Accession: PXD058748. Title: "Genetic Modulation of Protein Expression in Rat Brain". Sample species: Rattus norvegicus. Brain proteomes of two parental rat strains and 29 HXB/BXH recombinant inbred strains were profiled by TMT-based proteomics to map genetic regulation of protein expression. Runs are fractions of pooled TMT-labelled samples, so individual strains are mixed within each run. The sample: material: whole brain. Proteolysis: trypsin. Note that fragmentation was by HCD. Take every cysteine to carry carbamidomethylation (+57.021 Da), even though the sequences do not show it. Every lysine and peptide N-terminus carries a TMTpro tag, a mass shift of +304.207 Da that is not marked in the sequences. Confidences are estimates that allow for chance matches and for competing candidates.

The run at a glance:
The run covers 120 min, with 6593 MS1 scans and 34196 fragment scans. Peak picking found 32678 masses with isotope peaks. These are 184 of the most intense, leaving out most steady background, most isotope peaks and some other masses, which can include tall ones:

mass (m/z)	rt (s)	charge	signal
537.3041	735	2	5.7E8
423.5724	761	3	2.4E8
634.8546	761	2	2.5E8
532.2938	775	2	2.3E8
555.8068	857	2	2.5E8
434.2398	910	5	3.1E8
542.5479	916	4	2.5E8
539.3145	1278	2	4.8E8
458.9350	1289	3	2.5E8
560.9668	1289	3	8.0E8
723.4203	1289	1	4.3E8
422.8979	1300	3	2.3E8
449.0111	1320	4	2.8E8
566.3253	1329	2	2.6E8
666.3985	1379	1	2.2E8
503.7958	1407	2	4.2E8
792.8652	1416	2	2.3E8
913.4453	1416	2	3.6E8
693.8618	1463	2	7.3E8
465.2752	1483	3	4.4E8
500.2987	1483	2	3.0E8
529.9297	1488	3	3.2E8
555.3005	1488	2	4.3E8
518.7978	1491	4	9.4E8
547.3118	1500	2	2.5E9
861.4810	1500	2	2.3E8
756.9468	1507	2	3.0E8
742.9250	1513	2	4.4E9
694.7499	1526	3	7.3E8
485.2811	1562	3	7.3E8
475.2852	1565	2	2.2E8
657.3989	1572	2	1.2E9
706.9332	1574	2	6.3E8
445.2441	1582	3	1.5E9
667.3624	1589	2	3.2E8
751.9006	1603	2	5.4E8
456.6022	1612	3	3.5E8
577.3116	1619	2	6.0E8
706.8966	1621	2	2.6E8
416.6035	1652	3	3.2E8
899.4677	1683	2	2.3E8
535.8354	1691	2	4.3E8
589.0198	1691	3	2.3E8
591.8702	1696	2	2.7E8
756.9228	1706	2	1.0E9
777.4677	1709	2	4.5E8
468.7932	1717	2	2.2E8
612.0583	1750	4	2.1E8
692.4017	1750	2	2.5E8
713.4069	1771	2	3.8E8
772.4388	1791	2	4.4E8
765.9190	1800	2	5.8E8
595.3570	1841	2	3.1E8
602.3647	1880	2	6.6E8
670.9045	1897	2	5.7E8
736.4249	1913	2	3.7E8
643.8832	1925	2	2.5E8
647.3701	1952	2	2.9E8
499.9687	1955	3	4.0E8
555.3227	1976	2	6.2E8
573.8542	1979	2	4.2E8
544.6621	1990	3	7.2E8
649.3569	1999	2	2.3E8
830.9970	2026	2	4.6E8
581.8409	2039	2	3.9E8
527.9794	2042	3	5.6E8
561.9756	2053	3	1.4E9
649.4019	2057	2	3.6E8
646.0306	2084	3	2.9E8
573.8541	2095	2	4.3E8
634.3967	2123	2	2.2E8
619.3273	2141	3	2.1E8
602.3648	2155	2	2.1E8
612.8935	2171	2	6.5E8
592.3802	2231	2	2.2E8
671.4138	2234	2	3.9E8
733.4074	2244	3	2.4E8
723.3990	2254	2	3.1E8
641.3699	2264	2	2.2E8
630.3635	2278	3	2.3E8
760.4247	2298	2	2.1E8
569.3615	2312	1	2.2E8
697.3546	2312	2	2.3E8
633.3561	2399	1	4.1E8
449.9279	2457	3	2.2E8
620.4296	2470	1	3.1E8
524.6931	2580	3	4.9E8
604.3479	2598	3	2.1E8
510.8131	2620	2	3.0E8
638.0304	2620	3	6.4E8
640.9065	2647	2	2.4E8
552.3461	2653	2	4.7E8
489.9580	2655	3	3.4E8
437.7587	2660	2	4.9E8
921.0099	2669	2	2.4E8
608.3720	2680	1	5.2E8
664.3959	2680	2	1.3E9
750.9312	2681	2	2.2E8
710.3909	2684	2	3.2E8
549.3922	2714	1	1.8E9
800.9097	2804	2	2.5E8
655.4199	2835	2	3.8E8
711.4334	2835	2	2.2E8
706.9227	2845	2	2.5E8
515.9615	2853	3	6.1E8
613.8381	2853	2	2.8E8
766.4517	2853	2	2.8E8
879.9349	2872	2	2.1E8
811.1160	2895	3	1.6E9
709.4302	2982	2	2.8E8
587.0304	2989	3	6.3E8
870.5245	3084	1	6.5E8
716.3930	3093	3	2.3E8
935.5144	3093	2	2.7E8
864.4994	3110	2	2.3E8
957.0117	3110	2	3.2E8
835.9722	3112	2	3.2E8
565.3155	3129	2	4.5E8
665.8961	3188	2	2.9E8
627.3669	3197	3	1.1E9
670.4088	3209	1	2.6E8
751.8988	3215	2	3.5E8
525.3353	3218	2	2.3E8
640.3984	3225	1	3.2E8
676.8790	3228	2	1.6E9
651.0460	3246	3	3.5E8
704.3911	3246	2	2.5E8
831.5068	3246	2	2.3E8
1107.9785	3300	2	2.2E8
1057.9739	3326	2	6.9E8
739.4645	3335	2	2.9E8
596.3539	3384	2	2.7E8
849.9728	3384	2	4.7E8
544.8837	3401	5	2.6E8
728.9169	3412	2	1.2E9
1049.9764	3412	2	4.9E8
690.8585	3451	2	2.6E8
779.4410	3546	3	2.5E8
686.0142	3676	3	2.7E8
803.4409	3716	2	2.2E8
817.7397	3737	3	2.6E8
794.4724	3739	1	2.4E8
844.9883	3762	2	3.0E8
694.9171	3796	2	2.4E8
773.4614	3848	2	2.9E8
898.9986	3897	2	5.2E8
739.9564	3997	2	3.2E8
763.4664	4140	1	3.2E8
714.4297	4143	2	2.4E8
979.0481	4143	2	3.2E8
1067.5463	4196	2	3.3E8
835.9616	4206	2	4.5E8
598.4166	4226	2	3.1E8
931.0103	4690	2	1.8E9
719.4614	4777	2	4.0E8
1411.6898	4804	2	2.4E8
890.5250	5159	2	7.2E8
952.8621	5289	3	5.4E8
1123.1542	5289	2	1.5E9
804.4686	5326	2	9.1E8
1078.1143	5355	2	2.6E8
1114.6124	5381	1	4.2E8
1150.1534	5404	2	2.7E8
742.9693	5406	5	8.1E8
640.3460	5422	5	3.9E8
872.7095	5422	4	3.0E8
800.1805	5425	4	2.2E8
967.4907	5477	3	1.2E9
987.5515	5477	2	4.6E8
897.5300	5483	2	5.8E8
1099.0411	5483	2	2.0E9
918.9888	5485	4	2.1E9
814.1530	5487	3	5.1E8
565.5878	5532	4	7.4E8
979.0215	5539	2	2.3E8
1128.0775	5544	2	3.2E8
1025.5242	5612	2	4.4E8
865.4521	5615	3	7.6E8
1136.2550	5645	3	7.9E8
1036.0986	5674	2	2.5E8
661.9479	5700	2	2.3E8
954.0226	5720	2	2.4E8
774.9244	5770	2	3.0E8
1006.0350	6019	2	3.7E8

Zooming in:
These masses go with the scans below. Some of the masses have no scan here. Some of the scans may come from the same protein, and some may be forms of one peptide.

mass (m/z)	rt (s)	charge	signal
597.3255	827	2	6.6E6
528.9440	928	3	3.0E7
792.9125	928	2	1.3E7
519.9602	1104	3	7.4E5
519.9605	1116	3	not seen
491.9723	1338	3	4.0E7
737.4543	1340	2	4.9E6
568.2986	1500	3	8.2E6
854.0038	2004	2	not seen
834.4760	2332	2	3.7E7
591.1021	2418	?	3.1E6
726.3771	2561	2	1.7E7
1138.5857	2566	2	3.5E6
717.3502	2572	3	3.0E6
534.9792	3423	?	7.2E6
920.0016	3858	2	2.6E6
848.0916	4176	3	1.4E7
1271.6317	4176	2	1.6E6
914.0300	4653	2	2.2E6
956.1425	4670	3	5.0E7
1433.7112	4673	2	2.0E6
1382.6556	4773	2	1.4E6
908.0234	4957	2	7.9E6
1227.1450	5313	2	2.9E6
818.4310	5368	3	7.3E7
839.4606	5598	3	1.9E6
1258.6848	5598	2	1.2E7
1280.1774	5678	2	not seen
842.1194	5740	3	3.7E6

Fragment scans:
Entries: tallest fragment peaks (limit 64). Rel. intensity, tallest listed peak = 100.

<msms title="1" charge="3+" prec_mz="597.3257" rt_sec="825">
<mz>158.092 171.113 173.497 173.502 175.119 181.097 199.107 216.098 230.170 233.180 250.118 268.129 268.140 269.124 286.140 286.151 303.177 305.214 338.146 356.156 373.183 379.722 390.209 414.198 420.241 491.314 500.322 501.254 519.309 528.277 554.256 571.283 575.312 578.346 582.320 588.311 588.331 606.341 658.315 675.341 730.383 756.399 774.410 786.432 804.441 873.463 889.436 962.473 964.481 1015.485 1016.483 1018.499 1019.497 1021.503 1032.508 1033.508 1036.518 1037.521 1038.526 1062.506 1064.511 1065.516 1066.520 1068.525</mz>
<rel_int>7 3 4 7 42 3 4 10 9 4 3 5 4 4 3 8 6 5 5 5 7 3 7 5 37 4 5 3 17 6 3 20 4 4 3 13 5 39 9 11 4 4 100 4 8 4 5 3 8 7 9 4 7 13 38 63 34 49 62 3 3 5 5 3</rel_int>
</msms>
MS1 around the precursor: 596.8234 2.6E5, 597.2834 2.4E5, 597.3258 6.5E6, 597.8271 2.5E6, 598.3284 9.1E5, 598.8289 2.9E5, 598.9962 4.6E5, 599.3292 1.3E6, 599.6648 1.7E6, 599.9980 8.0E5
Suggested sequence: AVQADQERERQR - 55%; or GSWTHRGRSASGAR - 10%
The fragments do not clearly separate these candidates.
Protein: Leucine-rich repeat-containing protein 59 (Lrrc59, Q5RJR8), if the peptide is right
Explained peaks under the best match: 158.092 = y1-NH3+ | 175.119 = y1+ | 286.151 = y2-NH3+ | 303.177 = y2+ | 305.214 = intact tag | 873.463 = y6+

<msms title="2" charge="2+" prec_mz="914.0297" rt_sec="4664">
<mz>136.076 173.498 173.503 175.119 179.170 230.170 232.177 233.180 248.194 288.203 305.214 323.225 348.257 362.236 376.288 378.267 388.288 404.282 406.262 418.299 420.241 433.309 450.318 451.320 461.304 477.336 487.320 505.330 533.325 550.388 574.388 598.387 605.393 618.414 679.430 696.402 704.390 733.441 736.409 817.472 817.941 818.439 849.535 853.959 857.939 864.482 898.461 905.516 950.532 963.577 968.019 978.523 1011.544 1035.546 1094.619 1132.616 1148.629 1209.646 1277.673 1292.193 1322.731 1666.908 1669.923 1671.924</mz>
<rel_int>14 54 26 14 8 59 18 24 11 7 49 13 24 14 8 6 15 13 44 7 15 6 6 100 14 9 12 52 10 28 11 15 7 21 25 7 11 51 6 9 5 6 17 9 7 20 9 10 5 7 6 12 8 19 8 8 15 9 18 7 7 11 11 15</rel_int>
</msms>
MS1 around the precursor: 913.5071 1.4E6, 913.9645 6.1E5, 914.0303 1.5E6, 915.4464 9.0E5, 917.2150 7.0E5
Suggested sequence: TVIDMNGIEVK - 99%
Protein: Breakpoint cluster region protein (Bcr, F1LXF1)
Explained peaks: 305.214 = intact tag | 378.267 = a1+ | 406.262 = b1+ | 433.309 = y1-H2O+ | 451.320 = y1+ | 477.336 = a2+ | 487.320 = b2-H2O+ | 505.330 = b2+ | 550.388 = y2+ | 618.414 = b3+ | 679.430 = y3+ | 733.441 = b4+ | 849.535 = y5+ | 864.482 = b5+ | 905.516 = prec-NH3++ | 950.532 = a6+ | 963.577 = y6+ | 978.523 = b6+ | 1035.546 = b7+ | 1094.619 = y7+ | 1148.629 = b8+ | 1209.646 = y8+ | 1277.673 = b9+ | 1322.731 = y9+

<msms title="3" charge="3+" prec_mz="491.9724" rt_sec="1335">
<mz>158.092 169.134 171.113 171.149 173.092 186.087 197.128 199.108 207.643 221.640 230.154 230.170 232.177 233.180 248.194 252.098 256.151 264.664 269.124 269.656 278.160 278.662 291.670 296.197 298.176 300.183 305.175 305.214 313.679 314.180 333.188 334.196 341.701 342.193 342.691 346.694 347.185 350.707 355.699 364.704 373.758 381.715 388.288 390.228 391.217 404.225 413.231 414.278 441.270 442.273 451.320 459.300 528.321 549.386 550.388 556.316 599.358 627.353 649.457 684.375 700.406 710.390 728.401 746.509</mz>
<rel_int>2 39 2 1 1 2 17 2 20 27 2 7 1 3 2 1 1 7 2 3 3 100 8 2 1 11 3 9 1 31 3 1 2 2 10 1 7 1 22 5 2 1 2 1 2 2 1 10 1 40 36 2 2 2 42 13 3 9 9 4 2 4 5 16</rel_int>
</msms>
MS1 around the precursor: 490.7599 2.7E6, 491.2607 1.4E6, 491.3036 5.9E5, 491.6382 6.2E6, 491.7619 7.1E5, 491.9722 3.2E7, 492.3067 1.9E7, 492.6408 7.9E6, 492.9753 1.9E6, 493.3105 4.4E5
Suggested sequence: HNATPVVK - 99%
Protein: Metabotropic glutamate receptor 2 (Grm2, P31421)
Explained peaks: 158.092 = int NA-CO | 169.134 = int PV-CO | 171.113 = int TP-CO | 173.092 = int AT | 186.087 = int NA | 197.128 = int PV | 199.108 = int TP | 221.640 = b1++ | 269.656 = b2-H2O++ | 278.662 = b2++ | 296.197 = int PVV | 298.176 = int TPV | 305.175 = b3-H2O++ | 305.214 = intact tag | 314.180 = b3++ | 355.699 = b4-H2O++ | 364.704 = b4++ | 373.758 = y4++ | 404.225 = b5-H2O++ | 413.231 = b5++ | 414.278 = a1+ | 442.273 = b1+ | 451.320 = y1+ | 528.321 = a2+ | 550.388 = y2+ | 556.316 = b2+ | 599.358 = a3+ | 627.353 = b3+ | 649.457 = y3+ | 700.406 = a4+ | 710.390 = b4-H2O+ | 728.401 = b4+ | 746.509 = y4+

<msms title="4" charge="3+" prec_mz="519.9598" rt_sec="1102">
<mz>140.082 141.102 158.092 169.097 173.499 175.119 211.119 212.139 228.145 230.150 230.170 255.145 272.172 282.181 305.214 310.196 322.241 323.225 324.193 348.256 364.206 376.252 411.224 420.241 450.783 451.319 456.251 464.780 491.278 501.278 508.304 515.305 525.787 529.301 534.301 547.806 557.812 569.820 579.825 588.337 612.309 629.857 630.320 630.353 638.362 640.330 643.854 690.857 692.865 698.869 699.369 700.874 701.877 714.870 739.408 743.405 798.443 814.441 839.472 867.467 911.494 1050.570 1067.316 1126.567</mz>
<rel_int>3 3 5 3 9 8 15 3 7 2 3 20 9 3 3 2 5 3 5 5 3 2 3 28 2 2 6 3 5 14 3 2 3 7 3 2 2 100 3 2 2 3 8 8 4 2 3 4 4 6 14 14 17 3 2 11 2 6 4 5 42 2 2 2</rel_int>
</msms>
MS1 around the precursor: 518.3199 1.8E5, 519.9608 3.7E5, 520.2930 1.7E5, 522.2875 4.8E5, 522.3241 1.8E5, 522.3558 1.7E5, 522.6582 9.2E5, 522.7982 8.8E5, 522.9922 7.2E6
Suggested sequence: DARPALETQPR - 99%
Protein: Family with sequence similarity 169, member A (Fam169a, A0A8I6G2A6)
Explained peaks: 141.102 = int PA-CO | 158.092 = y1-NH3+ | 169.097 = int PA | 175.119 = y1+ | 228.145 = int AR | 255.145 = y2-NH3+ | 272.172 = y2+ | 282.181 = int PAL | 305.214 = intact tag | 324.193 = b3++ | 364.206 = b4-NH3++ | 411.224 = int PALE | 420.241 = b1+ | 456.251 = y8++ | 464.780 = b6++ | 491.278 = b2+ | 501.278 = y4+ | 525.787 = y9-NH3++ | 529.301 = b7++ | 534.301 = y9++ | 569.820 = y10++ | 579.825 = b8++ | 612.309 = y5-H2O+ | 630.320 = y5+ | 630.353 = b3-NH3+ | 640.330 = int PALETQ | 643.854 = b9++ | 743.405 = y6+ | 798.443 = b5-NH3+ | 814.441 = y7+ | 911.494 = y8+ | 1050.570 = y9-NH3+

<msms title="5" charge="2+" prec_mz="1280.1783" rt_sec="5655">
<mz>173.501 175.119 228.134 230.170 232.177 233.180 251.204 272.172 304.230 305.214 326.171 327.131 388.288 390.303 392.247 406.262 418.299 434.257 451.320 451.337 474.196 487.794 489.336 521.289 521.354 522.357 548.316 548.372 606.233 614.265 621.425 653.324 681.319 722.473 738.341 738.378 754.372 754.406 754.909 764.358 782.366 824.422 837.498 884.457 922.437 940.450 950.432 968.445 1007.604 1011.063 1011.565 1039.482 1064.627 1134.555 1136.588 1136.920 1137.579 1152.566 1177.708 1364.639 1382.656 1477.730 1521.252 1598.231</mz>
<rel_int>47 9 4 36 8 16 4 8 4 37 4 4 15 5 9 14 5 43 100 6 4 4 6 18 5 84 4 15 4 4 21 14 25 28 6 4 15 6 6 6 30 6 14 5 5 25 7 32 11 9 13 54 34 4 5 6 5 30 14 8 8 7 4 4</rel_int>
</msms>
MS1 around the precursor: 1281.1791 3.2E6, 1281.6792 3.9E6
Suggested sequence: ESCTWALETLGGLDTVAK - 99%
Protein: ARFGEF family member 3 (Arfgef3, A0A8I5ZMK5)
Explained peaks: 228.134 = int LGG | 305.214 = intact tag | 406.262 = a1+ | 434.257 = b1+ | 451.320 = y1+ | 521.289 = b2+ | 522.357 = y2+ | 621.425 = y3+ | 653.324 = a3+ | 681.319 = b3+ | 722.473 = y4+ | 754.372 = a4+ | 764.358 = b4-H2O+ | 782.366 = b4+ | 837.498 = y5+ | 940.450 = a5+ | 950.432 = b5-H2O+ | 968.445 = b5+ | 1007.604 = y7+ | 1039.482 = b6+ | 1064.627 = y8+ | 1134.555 = b7-H2O+ | 1152.566 = b7+ | 1177.708 = y9+ | 1364.639 = b9-H2O+ | 1382.656 = b9+ | 1477.730 = b10-H2O+

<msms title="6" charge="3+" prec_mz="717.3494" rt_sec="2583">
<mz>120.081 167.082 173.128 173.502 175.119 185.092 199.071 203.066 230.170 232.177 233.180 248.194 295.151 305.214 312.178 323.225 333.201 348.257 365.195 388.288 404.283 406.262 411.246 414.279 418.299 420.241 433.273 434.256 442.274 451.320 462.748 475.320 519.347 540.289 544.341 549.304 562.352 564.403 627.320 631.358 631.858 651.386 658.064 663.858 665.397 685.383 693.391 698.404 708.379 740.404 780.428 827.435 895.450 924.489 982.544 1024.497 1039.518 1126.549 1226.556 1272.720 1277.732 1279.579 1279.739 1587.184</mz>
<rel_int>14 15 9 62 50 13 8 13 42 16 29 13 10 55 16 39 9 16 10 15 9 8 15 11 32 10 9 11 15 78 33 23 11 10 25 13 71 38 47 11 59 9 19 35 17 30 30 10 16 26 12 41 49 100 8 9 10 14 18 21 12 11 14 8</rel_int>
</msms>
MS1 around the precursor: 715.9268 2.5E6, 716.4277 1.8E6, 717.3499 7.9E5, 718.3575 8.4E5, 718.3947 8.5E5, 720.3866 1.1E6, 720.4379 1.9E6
Suggested sequence: IGSMSDESDPSLSEVHR - 99%
Protein: a variant or close relative of Kinesin-like protein KIF21A (Kif21a, D3ZCG2)
Explained peaks: 167.082 = int PS-H2O | 175.119 = y1+ | 185.092 = int PS | 203.066 = int SD | 295.151 = y2-NH3+ | 305.214 = intact tag | 312.178 = y2+ | 411.246 = y3+ | 418.299 = b1+ | 462.748 = y8++ | 475.320 = b2+ | 540.289 = y4+ | 544.341 = b3-H2O+ | 562.352 = b3+ | 627.320 = y5+ | 665.397 = a4+ | 693.391 = b4+ | 740.404 = y6+ | 780.428 = b5+ | 827.435 = y7+ | 895.450 = b6+ | 924.489 = y8+ | 1024.497 = b7+ | 1039.518 = y9+ | 1126.549 = y10+ | 1226.556 = b9+

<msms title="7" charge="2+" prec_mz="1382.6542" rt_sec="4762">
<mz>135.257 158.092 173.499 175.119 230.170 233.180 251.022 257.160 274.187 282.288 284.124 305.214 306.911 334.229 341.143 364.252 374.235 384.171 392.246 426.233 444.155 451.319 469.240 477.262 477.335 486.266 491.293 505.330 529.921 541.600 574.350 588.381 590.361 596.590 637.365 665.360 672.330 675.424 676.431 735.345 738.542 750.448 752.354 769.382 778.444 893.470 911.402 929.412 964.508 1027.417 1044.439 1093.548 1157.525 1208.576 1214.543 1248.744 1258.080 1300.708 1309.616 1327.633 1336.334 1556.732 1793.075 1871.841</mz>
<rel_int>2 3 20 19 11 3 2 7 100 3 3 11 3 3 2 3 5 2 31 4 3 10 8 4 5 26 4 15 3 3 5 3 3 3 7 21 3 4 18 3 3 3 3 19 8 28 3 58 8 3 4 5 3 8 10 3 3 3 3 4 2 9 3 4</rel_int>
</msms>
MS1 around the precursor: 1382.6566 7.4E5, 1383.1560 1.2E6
Suggested sequence: SLCLDAEDTQLGLDCPGEPDVR - 99%
Protein: Pleckstrin and Sec7 domain containing 2 (Psd2, A0ABK0L6K1)
Explained peaks: 158.092 = y1-NH3+ | 175.119 = y1+ | 257.160 = y2-NH3+ | 274.187 = y2+ | 284.124 = int PGE | 305.214 = intact tag | 364.252 = a1+ | 392.246 = b1+ | 444.155 = int CPGE | 469.240 = y4-NH3+ | 477.335 = a2+ | 486.266 = y4+ | 505.330 = b2+ | 637.365 = a3+ | 665.360 = b3+ | 672.330 = y6+ | 750.448 = a4+ | 752.354 = y7-NH3+ | 769.382 = y7+ | 778.444 = b4+ | 893.470 = b5+ | 911.402 = y8-H2O+ | 929.412 = y8+ | 964.508 = b6+ | 1027.417 = y9-NH3+ | 1044.439 = y9+ | 1093.548 = b7+ | 1157.525 = y10+ | 1208.576 = b8+ | 1214.543 = y11+ | 1309.616 = b9+ | 1327.633 = y12+ | 1556.732 = y14+ | 1871.841 = y17+

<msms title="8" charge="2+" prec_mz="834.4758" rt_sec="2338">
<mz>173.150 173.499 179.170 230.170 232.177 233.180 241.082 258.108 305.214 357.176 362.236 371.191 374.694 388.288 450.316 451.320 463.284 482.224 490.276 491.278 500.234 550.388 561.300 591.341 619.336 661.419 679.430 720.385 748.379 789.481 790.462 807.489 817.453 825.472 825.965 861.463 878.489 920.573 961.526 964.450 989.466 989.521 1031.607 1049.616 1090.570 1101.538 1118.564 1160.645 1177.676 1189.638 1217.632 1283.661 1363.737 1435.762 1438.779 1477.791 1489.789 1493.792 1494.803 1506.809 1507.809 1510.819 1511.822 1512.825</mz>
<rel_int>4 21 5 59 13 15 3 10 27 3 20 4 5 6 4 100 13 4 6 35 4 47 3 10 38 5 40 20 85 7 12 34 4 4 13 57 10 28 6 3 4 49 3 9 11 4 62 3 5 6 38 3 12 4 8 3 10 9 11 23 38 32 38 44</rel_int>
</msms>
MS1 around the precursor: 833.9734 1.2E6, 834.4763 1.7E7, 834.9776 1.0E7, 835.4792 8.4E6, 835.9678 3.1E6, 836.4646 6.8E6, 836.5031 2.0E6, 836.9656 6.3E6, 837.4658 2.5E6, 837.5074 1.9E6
Suggested sequence: GEQELQEVK - 99%
Protein: Amino acid transporter (Slc1a4, A6JQ21)
Explained peaks: 258.108 = int EQ | 305.214 = intact tag | 357.176 = int QEV | 362.236 = b1+ | 371.191 = int QEL | 451.320 = y1+ | 463.284 = a2+ | 491.278 = b2+ | 500.234 = int EQEL | 550.388 = y2+ | 591.341 = a3+ | 619.336 = b3+ | 661.419 = y3-H2O+ | 679.430 = y3+ | 720.385 = a4+ | 748.379 = b4+ | 789.481 = y4-H2O+ | 790.462 = y4-NH3+ | 807.489 = y4+ | 825.472 = prec-H2O++ | 825.965 = prec-NH3++ | 861.463 = b5+ | 920.573 = y5+ | 961.526 = a6+ | 989.521 = b6+ | 1031.607 = y6-H2O+ | 1049.616 = y6+ | 1090.570 = a7+ | 1101.538 = b7-NH3+ | 1118.564 = b7+ | 1160.645 = y7-NH3+ | 1177.676 = y7+ | 1189.638 = a8+ | 1217.632 = b8+

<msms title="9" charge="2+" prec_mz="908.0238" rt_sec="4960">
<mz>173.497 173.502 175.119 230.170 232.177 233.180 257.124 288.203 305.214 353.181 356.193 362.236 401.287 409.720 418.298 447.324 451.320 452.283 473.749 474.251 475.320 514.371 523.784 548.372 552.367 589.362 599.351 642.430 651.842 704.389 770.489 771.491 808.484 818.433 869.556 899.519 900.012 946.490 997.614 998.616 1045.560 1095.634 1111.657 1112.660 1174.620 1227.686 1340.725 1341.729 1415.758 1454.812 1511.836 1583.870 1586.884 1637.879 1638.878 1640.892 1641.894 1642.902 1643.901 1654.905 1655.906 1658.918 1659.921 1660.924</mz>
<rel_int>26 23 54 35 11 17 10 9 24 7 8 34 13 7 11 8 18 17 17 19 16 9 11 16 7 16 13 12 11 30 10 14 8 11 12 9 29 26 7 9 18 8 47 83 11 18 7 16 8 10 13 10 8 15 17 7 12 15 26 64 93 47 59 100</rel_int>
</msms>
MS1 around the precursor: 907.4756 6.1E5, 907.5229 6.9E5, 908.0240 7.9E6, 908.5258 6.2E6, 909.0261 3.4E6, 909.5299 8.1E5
Suggested sequence: GLNDNQVQQLLLR - 99%
Protein: ARFGEF family member 3 (Arfgef3, A0A8I5ZMK5)
Explained peaks: 175.119 = y1+ | 288.203 = y2+ | 305.214 = intact tag | 356.193 = int QVQ | 362.236 = b1+ | 401.287 = y3+ | 447.324 = a2+ | 475.320 = b2+ | 514.371 = y4+ | 589.362 = b3+ | 642.430 = y5+ | 704.389 = b4+ | 770.489 = y6+ | 818.433 = b5+ | 869.556 = y7+ | 946.490 = b6+ | 997.614 = y8+ | 1045.560 = b7+ | 1111.657 = y9+ | 1340.725 = y11+

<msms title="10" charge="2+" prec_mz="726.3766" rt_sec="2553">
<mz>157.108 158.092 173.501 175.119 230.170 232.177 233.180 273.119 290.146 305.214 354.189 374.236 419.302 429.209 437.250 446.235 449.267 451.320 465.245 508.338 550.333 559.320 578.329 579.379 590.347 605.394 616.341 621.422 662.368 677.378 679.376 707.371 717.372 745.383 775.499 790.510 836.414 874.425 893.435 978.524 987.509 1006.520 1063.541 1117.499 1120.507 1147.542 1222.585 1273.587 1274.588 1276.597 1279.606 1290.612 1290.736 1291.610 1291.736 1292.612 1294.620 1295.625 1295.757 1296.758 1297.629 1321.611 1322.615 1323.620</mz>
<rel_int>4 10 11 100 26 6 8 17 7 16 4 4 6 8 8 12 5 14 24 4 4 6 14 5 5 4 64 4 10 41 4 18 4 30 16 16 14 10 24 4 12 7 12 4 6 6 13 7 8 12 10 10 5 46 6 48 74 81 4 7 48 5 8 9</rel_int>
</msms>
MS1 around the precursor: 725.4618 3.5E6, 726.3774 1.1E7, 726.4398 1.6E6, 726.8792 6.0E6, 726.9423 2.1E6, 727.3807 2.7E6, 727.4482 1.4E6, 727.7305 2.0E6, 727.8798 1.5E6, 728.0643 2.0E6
Suggested sequence: CLEEGLGVDR - 99%
Protein: Excitatory amino acid transporter 4 (Slc1a6, O35921)
Explained peaks: 157.108 = y1-H2O+ | 158.092 = y1-NH3+ | 175.119 = y1+ | 273.119 = y2-NH3+ | 290.146 = y2+ | 305.214 = intact tag | 429.209 = y4-NH3+ | 437.250 = a1+ | 446.235 = y4+ | 465.245 = b1+ | 550.333 = a2+ | 559.320 = y5+ | 578.329 = b2+ | 616.341 = y6+ | 679.376 = a3+ | 707.371 = b3+ | 717.372 = prec-H2O++ | 745.383 = y7+ | 836.414 = b4+ | 874.425 = y8+ | 893.435 = b5+ | 978.524 = a6+ | 987.509 = y9+ | 1006.520 = b6+ | 1063.541 = b7+

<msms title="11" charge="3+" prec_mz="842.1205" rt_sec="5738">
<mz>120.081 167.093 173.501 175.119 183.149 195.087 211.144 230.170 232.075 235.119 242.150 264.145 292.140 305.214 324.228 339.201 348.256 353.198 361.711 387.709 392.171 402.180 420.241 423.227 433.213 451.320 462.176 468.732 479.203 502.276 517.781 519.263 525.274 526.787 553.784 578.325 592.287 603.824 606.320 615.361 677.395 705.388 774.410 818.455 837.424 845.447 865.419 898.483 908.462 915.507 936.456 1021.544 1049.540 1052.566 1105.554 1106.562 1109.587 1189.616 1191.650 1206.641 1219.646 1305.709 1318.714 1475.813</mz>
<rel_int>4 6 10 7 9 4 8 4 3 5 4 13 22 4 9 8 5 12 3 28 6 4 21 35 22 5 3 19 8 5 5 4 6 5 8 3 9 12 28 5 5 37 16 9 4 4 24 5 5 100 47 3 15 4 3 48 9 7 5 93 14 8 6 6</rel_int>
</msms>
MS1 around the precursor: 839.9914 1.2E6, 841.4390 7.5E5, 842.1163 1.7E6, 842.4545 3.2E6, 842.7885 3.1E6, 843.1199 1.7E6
Suggested sequence: DWVCALGLVPGHPILLSGCR - 99%
Protein: Kinesin-like protein KIF21A (Kif21a, D3ZCG2)
Explained peaks: 167.093 = int GH-CO | 175.119 = y1+ | 183.149 = int PI-CO | 195.087 = int GH | 211.144 = int PI | 232.075 = int CA | 235.119 = int HP | 242.150 = int ALG | 292.140 = int PGH | 305.214 = intact tag | 324.228 = int PIL | 392.171 = y3+ | 402.180 = int CALG | 420.241 = b1+ | 462.176 = y4-NH3+ | 479.203 = y4+ | 502.276 = int PGHPI | 517.781 = y9-H2O++ | 526.787 = y9++ | 578.325 = a2+ | 592.287 = y5+ | 603.824 = y11++ | 606.320 = b2+ | 615.361 = int PGHPIL | 677.395 = a3+ | 705.388 = b3+ | 818.455 = y7+ | 837.424 = a4+ | 865.419 = b4+ | 898.483 = y8-NH3+ | 908.462 = a5+ | 915.507 = y8+ | 936.456 = b5+ | 1021.544 = a6+ | 1049.540 = b6+ | 1052.566 = y9+ | 1106.562 = b7+ | 1109.587 = y10+ | 1189.616 = y11-NH3+ | 1191.650 = a8+ | 1206.641 = y11+ | 1219.646 = b8+ | 1305.709 = y12+ | 1318.714 = b9+ | 1475.813 = y14+

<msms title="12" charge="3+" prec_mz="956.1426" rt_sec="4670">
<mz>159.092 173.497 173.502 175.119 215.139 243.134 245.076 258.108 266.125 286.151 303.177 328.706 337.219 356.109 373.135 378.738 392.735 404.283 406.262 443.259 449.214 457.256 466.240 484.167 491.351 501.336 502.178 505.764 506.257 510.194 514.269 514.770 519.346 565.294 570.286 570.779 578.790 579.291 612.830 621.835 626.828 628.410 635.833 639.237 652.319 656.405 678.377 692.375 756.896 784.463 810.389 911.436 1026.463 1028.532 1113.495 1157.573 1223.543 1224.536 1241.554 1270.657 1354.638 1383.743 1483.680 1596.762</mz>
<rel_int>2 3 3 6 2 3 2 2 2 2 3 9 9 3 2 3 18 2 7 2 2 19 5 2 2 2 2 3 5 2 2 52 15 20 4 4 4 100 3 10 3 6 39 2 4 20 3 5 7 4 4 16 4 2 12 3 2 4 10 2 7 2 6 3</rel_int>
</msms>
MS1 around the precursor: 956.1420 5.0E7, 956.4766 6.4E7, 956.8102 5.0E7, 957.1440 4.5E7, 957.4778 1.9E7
Suggested sequence: TIHQEDELIEIQSDTGTWYQR - 99%
Protein: Synaptic vesicle glycoprotein 2A (Sv2a, Q02563)
Explained peaks: 159.092 = W immonium | 175.119 = y1+ | 215.139 = int EL-CO | 243.134 = int EL | 245.076 = int ED | 258.108 = int QE | 266.125 = int HQ | 286.151 = y2-NH3+ | 303.177 = y2+ | 328.706 = b3++ | 373.135 = int QED | 392.735 = b4++ | 406.262 = b1+ | 449.214 = y3-NH3+ | 457.256 = b5++ | 466.240 = y3+ | 491.351 = a2+ | 501.336 = b2-H2O+ | 502.178 = int QEDE | 505.764 = b6-H2O++ | 506.257 = b6-NH3++ | 510.194 = int HQED | 514.770 = b6++ | 519.346 = b2+ | 570.286 = b7-H2O++ | 570.779 = b7-NH3++ | 579.291 = b7++ | 626.828 = b8-H2O++ | 628.410 = a3+ | 635.833 = b8++ | 652.319 = y4+ | 656.405 = b3+ | 692.375 = b9++ | 756.896 = b10++ | 784.463 = b4+ | 810.389 = y6+ | 911.436 = y7+ | 1026.463 = y8+ | 1028.532 = b6+ | 1113.495 = y9+ | 1157.573 = b7+ | 1223.543 = y10-H2O+ | 1224.536 = y10-NH3+ | 1241.554 = y10+ | 1270.657 = b8+ | 1354.638 = y11+ | 1383.743 = b9+ | 1483.680 = y12+ | 1596.762 = y13+

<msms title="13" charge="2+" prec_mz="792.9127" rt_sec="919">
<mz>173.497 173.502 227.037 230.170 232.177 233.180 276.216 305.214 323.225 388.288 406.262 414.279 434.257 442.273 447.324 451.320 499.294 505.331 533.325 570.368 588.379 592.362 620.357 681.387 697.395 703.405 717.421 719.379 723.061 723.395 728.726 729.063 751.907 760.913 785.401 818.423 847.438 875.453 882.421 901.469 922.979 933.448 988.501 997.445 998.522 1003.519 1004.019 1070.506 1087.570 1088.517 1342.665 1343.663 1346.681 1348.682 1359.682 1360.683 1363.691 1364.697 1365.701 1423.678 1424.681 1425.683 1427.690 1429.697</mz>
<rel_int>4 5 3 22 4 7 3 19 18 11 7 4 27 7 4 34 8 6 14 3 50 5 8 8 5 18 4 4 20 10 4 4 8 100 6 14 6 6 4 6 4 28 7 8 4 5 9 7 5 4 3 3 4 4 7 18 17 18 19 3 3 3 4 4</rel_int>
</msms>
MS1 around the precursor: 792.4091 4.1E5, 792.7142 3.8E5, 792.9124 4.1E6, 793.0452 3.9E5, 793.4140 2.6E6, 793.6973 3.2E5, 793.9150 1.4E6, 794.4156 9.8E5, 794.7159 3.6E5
Suggested sequence: EVSM[+15.9949]DDHK - 99%
Protein: Sodium/potassium-transporting ATPase subunit alpha-1 (Atp1a1, P06685)
Explained peaks: 305.214 = intact tag | 406.262 = a1+ | 434.257 = b1+ | 451.320 = y1+ | 505.331 = a2+ | 533.325 = b2+ | 570.368 = y2-H2O+ | 588.379 = y2+ | 592.362 = a3+ | 620.357 = b3+ | 703.405 = y3+ | 760.913 = prec-CH4SO++ | 818.423 = b5-CH4SO+ | 882.421 = b5+ | 901.469 = y5-CH4SO+ | 933.448 = b6-CH4SO+ | 988.501 = y6-CH4SO+ | 997.445 = b6+ | 1070.506 = b7-CH4SO+ | 1087.570 = y7-CH4SO+

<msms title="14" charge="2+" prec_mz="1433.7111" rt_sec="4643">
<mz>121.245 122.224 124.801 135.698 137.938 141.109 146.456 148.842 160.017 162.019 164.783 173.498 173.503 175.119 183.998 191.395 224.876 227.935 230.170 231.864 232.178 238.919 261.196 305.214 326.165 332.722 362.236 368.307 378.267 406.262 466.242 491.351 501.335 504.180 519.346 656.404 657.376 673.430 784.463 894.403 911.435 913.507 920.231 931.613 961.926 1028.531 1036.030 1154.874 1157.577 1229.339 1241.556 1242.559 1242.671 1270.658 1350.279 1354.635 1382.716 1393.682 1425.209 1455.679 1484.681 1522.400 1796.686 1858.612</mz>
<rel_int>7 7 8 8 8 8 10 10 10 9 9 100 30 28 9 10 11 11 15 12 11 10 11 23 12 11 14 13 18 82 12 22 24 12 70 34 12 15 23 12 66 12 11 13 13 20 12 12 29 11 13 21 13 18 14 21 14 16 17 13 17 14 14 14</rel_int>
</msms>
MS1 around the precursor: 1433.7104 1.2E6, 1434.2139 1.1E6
The same neutral mass as scan 12, at another charge and at about the same time. Recurring here: scan 12's b6+, b7+, b8+, y1+, y3+, y7+, y10+ and y11+.
Suggested sequence: TIHQEDELIEIQSDTGTWYQR - 99%
Protein: Synaptic vesicle glycoprotein 2A (Sv2a, Q02563)
Explained peaks: 175.119 = y1+ | 305.214 = intact tag | 378.267 = a1+ | 406.262 = b1+ | 466.242 = y3+ | 491.351 = a2+ | 501.335 = b2-H2O+ | 519.346 = b2+ | 656.404 = b3+ | 784.463 = b4+ | 894.403 = y7-NH3+ | 911.435 = y7+ | 913.507 = b5+ | 1028.531 = b6+ | 1157.577 = b7+ | 1241.556 = y10+ | 1242.671 = a8+ | 1270.658 = b8+ | 1354.635 = y11+ | 1425.209 = prec-NH3++

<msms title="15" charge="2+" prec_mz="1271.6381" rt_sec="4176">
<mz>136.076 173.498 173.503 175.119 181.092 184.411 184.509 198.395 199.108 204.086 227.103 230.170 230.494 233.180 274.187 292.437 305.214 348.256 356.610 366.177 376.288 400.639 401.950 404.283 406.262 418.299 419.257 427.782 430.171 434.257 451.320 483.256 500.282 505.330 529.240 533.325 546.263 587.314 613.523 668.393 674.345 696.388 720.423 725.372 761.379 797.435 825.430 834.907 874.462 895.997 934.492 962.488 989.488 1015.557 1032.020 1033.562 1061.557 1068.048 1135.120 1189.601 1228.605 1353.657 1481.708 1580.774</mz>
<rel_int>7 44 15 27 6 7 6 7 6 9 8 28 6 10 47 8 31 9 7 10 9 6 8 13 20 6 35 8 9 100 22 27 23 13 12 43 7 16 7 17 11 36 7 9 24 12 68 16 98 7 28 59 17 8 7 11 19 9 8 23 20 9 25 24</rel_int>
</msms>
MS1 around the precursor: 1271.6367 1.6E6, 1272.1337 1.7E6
Suggested sequence: EVYEHVYETVDISSSPEVR - 99%
Protein: Protein lin-7 homolog C (Lin7c, Q792I0)
Explained peaks: 136.076 = Y immonium | 175.119 = y1+ | 199.108 = int PE-CO | 227.103 = int PE | 274.187 = y2+ | 305.214 = intact tag | 366.177 = int EHV | 406.262 = a1+ | 430.171 = int YEH | 434.257 = b1+ | 483.256 = y4-NH3+ | 500.282 = y4+ | 505.330 = a2+ | 529.240 = int VYEH | 533.325 = b2+ | 587.314 = y5+ | 668.393 = a3+ | 674.345 = y6+ | 696.388 = b3+ | 761.379 = y7+ | 797.435 = a4+ | 825.430 = b4+ | 834.907 = b11++ | 874.462 = y8+ | 934.492 = a5+ | 962.488 = b5+ | 989.488 = y9+ | 1033.562 = a6+ | 1061.557 = b6+ | 1189.601 = y11+ | 1353.657 = b8+ | 1481.708 = y13+ | 1580.774 = y14+

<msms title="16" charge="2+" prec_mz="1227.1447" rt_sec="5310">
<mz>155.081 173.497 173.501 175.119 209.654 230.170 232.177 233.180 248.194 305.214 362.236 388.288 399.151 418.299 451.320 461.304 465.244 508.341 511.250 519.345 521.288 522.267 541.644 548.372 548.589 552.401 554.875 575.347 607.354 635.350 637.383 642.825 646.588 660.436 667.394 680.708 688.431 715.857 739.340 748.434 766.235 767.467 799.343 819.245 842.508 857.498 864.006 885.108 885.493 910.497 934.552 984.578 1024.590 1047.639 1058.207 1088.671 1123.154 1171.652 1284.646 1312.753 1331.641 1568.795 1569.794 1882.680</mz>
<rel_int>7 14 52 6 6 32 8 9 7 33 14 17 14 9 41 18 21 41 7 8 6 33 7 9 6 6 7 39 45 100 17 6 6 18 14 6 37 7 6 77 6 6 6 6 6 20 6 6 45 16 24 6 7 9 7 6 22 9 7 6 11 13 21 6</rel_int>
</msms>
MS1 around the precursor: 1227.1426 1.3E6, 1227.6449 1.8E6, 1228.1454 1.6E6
Suggested sequence: CGIIHPGEDFLCLEGK - 50%; or CGILHPGEDFLCLEGK - 50%
The sequence fits with Ile and with Leu.
Protein: Plasma membrane calcium-transporting ATPase 1 (Atp2b1, P11505) (or a close relative)
Explained peaks under the best match: 155.081 = int PG | 305.214 = intact tag | 399.151 = int PGED | 451.320 = y1+ | 465.244 = b1+ | 508.341 = y2+ | 522.267 = b2+ | 607.354 = a3+ | 635.350 = b3+ | 637.383 = y3+ | 715.857 = b10++ | 748.434 = b4+ | 857.498 = a5+ | 885.493 = b5+ | 910.497 = y5+ | 1568.795 = y11+ | 1569.794 = y11+ isotope

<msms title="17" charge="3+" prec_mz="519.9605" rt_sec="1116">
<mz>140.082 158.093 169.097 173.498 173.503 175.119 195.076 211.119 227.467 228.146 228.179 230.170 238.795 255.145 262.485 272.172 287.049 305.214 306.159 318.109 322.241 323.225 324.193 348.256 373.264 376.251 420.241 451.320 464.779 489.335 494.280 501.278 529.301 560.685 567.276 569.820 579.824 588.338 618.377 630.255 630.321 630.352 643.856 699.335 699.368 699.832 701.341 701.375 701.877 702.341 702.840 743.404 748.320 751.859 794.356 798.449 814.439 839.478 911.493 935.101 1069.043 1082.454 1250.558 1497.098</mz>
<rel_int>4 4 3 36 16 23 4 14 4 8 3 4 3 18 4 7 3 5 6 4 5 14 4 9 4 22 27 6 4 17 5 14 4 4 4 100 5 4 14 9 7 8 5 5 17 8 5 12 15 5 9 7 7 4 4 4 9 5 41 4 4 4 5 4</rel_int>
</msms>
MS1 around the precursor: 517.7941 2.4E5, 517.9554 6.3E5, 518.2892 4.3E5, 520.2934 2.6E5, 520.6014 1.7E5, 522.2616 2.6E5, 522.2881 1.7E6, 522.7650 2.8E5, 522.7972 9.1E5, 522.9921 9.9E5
Same precursor as scan 4 and at about the same time. Shared peaks include that scan's y1+, y2+, y4+, y5+, y6+, y7+, y8+ and y10++.
Suggested sequence: DARPALETQPR - 99%
Protein: Family with sequence similarity 169, member A (Fam169a, A0A8I6G2A6)
Explained peaks: 158.093 = y1-NH3+ | 169.097 = int PA | 175.119 = y1+ | 228.146 = int AR | 255.145 = y2-NH3+ | 272.172 = y2+ | 305.214 = intact tag | 324.193 = b3++ | 420.241 = b1+ | 464.779 = b6++ | 501.278 = y4+ | 529.301 = b7++ | 569.820 = y10++ | 579.824 = b8++ | 630.321 = y5+ | 630.352 = b3-NH3+ | 643.856 = b9++ | 743.404 = y6+ | 798.449 = b5-NH3+ | 814.439 = y7+ | 911.493 = y8+

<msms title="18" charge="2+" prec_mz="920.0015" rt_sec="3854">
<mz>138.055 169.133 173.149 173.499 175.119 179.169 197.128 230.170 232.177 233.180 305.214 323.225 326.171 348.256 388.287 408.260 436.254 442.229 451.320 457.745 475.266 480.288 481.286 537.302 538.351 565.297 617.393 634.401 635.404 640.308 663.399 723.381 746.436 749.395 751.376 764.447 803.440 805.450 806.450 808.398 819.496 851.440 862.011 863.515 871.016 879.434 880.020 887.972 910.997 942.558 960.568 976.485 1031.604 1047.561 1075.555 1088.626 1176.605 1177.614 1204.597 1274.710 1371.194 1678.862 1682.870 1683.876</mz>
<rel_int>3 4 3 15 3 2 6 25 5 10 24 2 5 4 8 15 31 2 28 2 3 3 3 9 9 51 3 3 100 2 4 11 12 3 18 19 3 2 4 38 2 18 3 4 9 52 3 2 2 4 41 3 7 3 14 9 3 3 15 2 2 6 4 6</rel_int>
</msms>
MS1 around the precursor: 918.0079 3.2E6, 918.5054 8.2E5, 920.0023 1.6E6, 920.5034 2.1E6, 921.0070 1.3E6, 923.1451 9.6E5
Suggested sequence: MEWGAPVEPSK - 99%
Protein: G1 to S phase transition 2 (Gspt2, A0A096MJE3)
Explained peaks: 169.133 = int PV-CO | 197.128 = int PV | 305.214 = intact tag | 326.171 = int PVE | 408.260 = a1+ | 436.254 = b1+ | 451.320 = y1+ | 537.302 = a2+ | 538.351 = y2+ | 565.297 = b2+ | 617.393 = y3-H2O+ | 635.404 = y3+ | 723.381 = a3+ | 746.436 = y4-H2O+ | 751.376 = b3+ | 764.447 = y4+ | 808.398 = b4+ | 851.440 = a5+ | 863.515 = y5+ | 879.434 = b5+ | 910.997 = prec-H2O++ | 942.558 = y6-H2O+ | 960.568 = y6+ | 976.485 = b6+ | 1031.604 = y7+ | 1047.561 = a7+ | 1075.555 = b7+ | 1088.626 = y8+ | 1176.605 = a8+ | 1177.614 = a8+ isotope | 1204.597 = b8+ | 1274.710 = y9+

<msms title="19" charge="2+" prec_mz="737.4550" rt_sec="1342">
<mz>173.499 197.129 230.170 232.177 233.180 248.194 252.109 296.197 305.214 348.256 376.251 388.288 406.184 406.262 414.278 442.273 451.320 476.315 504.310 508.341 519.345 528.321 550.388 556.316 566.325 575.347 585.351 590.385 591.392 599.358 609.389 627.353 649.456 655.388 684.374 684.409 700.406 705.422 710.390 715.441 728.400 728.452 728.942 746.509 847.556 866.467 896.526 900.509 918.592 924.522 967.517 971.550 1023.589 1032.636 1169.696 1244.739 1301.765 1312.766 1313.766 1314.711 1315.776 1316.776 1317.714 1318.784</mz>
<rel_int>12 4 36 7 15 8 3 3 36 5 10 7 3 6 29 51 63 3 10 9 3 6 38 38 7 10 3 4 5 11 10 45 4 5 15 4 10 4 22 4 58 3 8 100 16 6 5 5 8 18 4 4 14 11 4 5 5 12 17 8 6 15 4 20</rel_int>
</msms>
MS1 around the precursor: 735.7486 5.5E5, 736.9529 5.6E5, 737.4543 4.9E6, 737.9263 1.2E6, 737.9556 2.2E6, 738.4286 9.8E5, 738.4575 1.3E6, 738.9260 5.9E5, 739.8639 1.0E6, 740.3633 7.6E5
Same neutral mass as scan 3, in a different charge state and at about the same time. Recurring here: scan 3's b1+, b2+, b3+, b4+, y1+, y2+, y3+ and y4+.
Suggested sequence: HNATPVVK - 99%
Protein: Metabotropic glutamate receptor 2 (Grm2, P31421)
Explained peaks: 197.129 = int PV | 296.197 = int PVV | 305.214 = intact tag | 414.278 = a1+ | 442.273 = b1+ | 451.320 = y1+ | 528.321 = a2+ | 550.388 = y2+ | 556.316 = b2+ | 599.358 = a3+ | 627.353 = b3+ | 649.456 = y3+ | 700.406 = a4+ | 710.390 = b4-H2O+ | 728.400 = b4+ | 728.452 = prec-H2O++ | 728.942 = prec-NH3++ | 746.509 = y4+ | 847.556 = y5+ | 896.526 = a6+ | 918.592 = y6+ | 924.522 = b6+ | 1023.589 = b7+ | 1032.636 = y7+

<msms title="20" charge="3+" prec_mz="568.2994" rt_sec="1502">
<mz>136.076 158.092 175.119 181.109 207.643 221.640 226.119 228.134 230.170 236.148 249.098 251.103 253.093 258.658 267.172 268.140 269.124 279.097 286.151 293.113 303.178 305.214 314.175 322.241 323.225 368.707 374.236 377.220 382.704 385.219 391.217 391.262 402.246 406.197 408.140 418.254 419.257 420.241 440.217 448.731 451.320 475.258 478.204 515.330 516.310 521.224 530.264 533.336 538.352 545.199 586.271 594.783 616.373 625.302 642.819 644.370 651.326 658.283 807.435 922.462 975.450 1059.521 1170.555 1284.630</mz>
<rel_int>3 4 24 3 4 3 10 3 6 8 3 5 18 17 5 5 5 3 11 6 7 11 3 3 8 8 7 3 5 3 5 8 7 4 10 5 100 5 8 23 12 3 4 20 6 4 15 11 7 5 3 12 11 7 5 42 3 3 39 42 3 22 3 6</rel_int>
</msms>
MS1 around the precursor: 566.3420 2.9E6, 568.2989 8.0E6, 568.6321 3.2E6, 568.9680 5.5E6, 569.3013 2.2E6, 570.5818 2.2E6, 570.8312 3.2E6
Suggested sequence: NPQHDYELVQR - 99%
Protein: Mitogen-activated protein kinase kinase kinase kinase (Map4k5, A0A8I6AJ75)
Explained peaks: 136.076 = Y immonium | 158.092 = y1-NH3+ | 175.119 = y1+ | 226.119 = int PQ | 228.134 = int VQ | 251.103 = int DY-CO | 253.093 = int HD | 279.097 = int DY | 286.151 = y2-NH3+ | 293.113 = int YE | 303.178 = y2+ | 305.214 = intact tag | 314.175 = y5-NH3++ | 382.704 = b4-NH3++ | 385.219 = y3-NH3+ | 391.217 = b4++ | 391.262 = a1+ | 402.246 = y3+ | 406.197 = int YEL | 408.140 = int DYE | 419.257 = b1+ | 440.217 = b5-NH3++ | 448.731 = b5++ | 478.204 = int PQHD | 515.330 = y4+ | 516.310 = b2+ | 521.224 = int DYEL | 530.264 = b6++ | 545.199 = int HDYE | 586.271 = b7-NH3++ | 594.783 = b7++ | 616.373 = a3+ | 642.819 = y10++ | 644.370 = b3+ | 651.326 = b8++ | 807.435 = y6+ | 922.462 = y7+ | 1059.521 = b6+ | 1170.555 = b7-H2O+ | 1284.630 = y10+

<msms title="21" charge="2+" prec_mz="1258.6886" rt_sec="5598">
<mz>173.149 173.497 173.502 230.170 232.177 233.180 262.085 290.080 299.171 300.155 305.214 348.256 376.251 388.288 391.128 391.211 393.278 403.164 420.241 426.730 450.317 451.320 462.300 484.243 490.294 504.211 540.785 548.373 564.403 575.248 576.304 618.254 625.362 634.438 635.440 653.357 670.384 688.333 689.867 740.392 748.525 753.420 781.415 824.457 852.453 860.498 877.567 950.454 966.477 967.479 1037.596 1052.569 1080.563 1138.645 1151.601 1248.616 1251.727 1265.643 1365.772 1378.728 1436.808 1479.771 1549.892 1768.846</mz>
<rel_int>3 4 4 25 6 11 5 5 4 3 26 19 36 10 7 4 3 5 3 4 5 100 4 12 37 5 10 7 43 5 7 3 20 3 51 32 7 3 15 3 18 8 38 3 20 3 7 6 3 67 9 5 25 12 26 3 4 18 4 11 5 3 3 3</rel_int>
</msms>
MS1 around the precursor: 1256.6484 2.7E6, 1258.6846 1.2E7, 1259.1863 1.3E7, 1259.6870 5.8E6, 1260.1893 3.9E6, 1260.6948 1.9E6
Suggested sequence: ANYQADLANITCEIAIK - 99%
Protein: Kinesin-like protein KIF21A (Kif21a, D3ZCG2)
Explained peaks: 262.085 = int TC | 290.080 = int CE | 299.171 = int LAN | 300.155 = int ADL | 305.214 = intact tag | 348.256 = a1+ | 376.251 = b1+ | 391.128 = int TCE | 403.164 = int CEI | 451.320 = y1+ | 462.300 = a2+ | 490.294 = b2+ | 504.211 = int ITCE | 564.403 = y2+ | 625.362 = a3+ | 635.440 = y3+ | 653.357 = b3+ | 748.525 = y4+ | 753.420 = a4+ | 781.415 = b4+ | 824.457 = y12-NH3++ | 852.453 = b5+ | 877.567 = y5+ | 950.454 = b6-NH3+ | 967.479 = b6+ | 1037.596 = y6+ | 1052.569 = a7+ | 1080.563 = b7+ | 1138.645 = y7+ | 1151.601 = b8+ | 1248.616 = b9-NH3+ | 1251.727 = y8+ | 1265.643 = b9+ | 1365.772 = y9+ | 1378.728 = b10+ | 1436.808 = y10+ | 1479.771 = b11+ | 1549.892 = y11+ | 1768.846 = b13+

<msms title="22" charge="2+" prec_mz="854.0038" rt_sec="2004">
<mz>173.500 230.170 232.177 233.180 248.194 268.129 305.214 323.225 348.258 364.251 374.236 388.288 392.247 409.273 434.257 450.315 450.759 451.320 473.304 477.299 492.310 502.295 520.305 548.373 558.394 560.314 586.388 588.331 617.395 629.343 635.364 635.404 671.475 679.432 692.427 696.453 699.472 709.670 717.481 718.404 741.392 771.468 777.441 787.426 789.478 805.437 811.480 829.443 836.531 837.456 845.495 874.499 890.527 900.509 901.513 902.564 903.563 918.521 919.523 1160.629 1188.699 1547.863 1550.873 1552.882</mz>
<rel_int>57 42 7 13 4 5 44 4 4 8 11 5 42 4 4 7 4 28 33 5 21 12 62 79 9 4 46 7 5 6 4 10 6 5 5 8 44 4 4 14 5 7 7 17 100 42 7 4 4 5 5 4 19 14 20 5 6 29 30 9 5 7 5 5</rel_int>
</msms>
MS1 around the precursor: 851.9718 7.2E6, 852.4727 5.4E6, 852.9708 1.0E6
Suggested sequence: SQPTSIPGSPK - 90%
Protein: Pleckstrin homology-like domain, family B, member 1 (Phldb1, A0ABK0LXJ5)
Explained peaks: 305.214 = intact tag | 364.251 = a1+ | 392.247 = b1+ | 451.320 = y1+ | 492.310 = a2+ | 502.295 = b2-H2O+ | 520.305 = b2+ | 548.373 = y2+ | 617.395 = y3-H2O+ | 635.404 = y3+ | 692.427 = y4+ | 718.404 = b4+ | 771.468 = y5-H2O+ | 777.441 = a5+ | 787.426 = b5-H2O+ | 789.478 = y5+ | 805.437 = b5+ | 890.527 = a6+ | 900.509 = b6-H2O+ | 902.564 = y6+ | 903.563 = y6+ isotope | 918.521 = b6+ | 919.523 = b6+ isotope

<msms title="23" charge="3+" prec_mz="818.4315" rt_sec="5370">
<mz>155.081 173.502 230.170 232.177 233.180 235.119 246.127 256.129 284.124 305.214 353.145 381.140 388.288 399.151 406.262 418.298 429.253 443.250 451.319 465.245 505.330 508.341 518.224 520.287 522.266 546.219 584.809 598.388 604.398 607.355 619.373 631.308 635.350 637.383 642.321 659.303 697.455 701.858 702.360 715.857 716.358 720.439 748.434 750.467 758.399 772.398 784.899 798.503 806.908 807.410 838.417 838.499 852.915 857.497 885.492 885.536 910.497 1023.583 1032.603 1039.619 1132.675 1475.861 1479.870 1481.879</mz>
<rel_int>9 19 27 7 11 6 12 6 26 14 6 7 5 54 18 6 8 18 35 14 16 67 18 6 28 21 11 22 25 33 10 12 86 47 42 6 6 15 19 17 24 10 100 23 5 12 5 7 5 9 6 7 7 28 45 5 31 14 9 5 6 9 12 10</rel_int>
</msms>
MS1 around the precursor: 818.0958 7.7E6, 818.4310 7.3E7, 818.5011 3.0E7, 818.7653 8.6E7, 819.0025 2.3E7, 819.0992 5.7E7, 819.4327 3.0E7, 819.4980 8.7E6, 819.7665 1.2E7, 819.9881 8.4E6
Suggested sequence: CGIIHPGEDFLCLEGK - 50%; or CGILHPGEDFLCLEGK - 50%
The sequence fits with Ile and with Leu.
Protein: Plasma membrane calcium-transporting ATPase 1 (Atp2b1, P11505) (or a close relative)
Explained peaks under the best match: 155.081 = int PG | 235.119 = int HP | 284.124 = int PGE | 305.214 = intact tag | 399.151 = int PGED | 443.250 = b5++ | 451.319 = y1+ | 465.245 = b1+ | 508.341 = y2+ | 520.287 = b7++ | 522.266 = b2+ | 546.219 = int PGEDF | 584.809 = b8++ | 607.355 = a3+ | 619.373 = y3-H2O+ | 635.350 = b3+ | 637.383 = y3+ | 642.321 = b9++ | 659.303 = int PGEDFL | 715.857 = b10++ | 716.358 = b10++ isotope | 720.439 = a4+ | 748.434 = b4+ | 750.467 = y4+ | 772.398 = b11++ | 784.899 = y11++ | 857.497 = a5+ | 885.492 = b5+ | 910.497 = y5+ | 1023.583 = y6+

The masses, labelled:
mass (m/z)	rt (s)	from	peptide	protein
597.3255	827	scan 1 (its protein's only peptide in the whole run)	AVQADQERERQR (uncertain)	Lrrc59, if the peptide is right (rests on one peptide)
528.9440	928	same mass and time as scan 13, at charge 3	EVSM[+15.9949]DDHK	Atp1a1
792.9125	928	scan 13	EVSM[+15.9949]DDHK	Atp1a1
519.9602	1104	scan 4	DARPALETQPR	Fam169a
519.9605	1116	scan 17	DARPALETQPR	Fam169a
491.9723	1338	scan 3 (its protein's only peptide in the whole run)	HNATPVVK	Grm2 (rests on one peptide)
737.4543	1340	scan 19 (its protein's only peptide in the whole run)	HNATPVVK	Grm2 (rests on one peptide)
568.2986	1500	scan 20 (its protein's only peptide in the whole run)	NPQHDYELVQR	Map4k5 (rests on one peptide)
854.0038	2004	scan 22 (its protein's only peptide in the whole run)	SQPTSIPGSPK	Phldb1 (rests on one peptide)
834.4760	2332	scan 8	GEQELQEVK	Slc1a4
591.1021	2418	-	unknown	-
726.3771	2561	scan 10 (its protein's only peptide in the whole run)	CLEEGLGVDR	Slc1a6 (rests on one peptide)
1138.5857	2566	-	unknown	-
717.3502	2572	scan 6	IGSMSDESDPSLSEVHR	a variant or close relative of Kif21a
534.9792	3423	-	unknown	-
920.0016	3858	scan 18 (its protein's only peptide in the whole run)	MEWGAPVEPSK	Gspt2 (rests on one peptide)
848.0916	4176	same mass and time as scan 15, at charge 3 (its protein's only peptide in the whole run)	EVYEHVYETVDISSSPEVR	Lin7c (rests on one peptide)
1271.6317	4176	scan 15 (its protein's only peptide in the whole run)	EVYEHVYETVDISSSPEVR	Lin7c (rests on one peptide)
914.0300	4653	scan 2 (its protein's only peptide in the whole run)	TVIDMNGIEVK	Bcr (rests on one peptide)
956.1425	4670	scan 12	TIHQEDELIEIQSDTGTWYQR	Sv2a
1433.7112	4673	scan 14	TIHQEDELIEIQSDTGTWYQR	Sv2a
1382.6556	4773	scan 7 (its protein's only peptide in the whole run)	SLCLDAEDTQLGLDCPGEPDVR	Psd2 (rests on one peptide)
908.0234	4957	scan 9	GLNDNQVQQLLLR	Arfgef3
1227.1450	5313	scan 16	CGIIHPGEDFLCLEGK (I or L uncertain)	Atp2b1 (or a close relative)
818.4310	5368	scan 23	CGIIHPGEDFLCLEGK (I or L uncertain)	Atp2b1 (or a close relative)
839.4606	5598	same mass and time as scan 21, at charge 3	ANYQADLANITCEIAIK	Kif21a
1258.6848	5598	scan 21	ANYQADLANITCEIAIK	Kif21a
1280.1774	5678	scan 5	ESCTWALETLGGLDTVAK	Arfgef3
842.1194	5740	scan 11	DWVCALGLVPGHPILLSGCR	Kif21a

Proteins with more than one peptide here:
- Scans 5 and 9: 2 peptides of ARFGEF family member 3 (Arfgef3, A0A8I5ZMK5). These scans cover residues 22-39 and 445-457 of its 2171 residues.
- Scans 6, 11 and 21: 3 peptides of Kinesin-like protein KIF21A (Kif21a, D3ZCG2) or of its close relatives.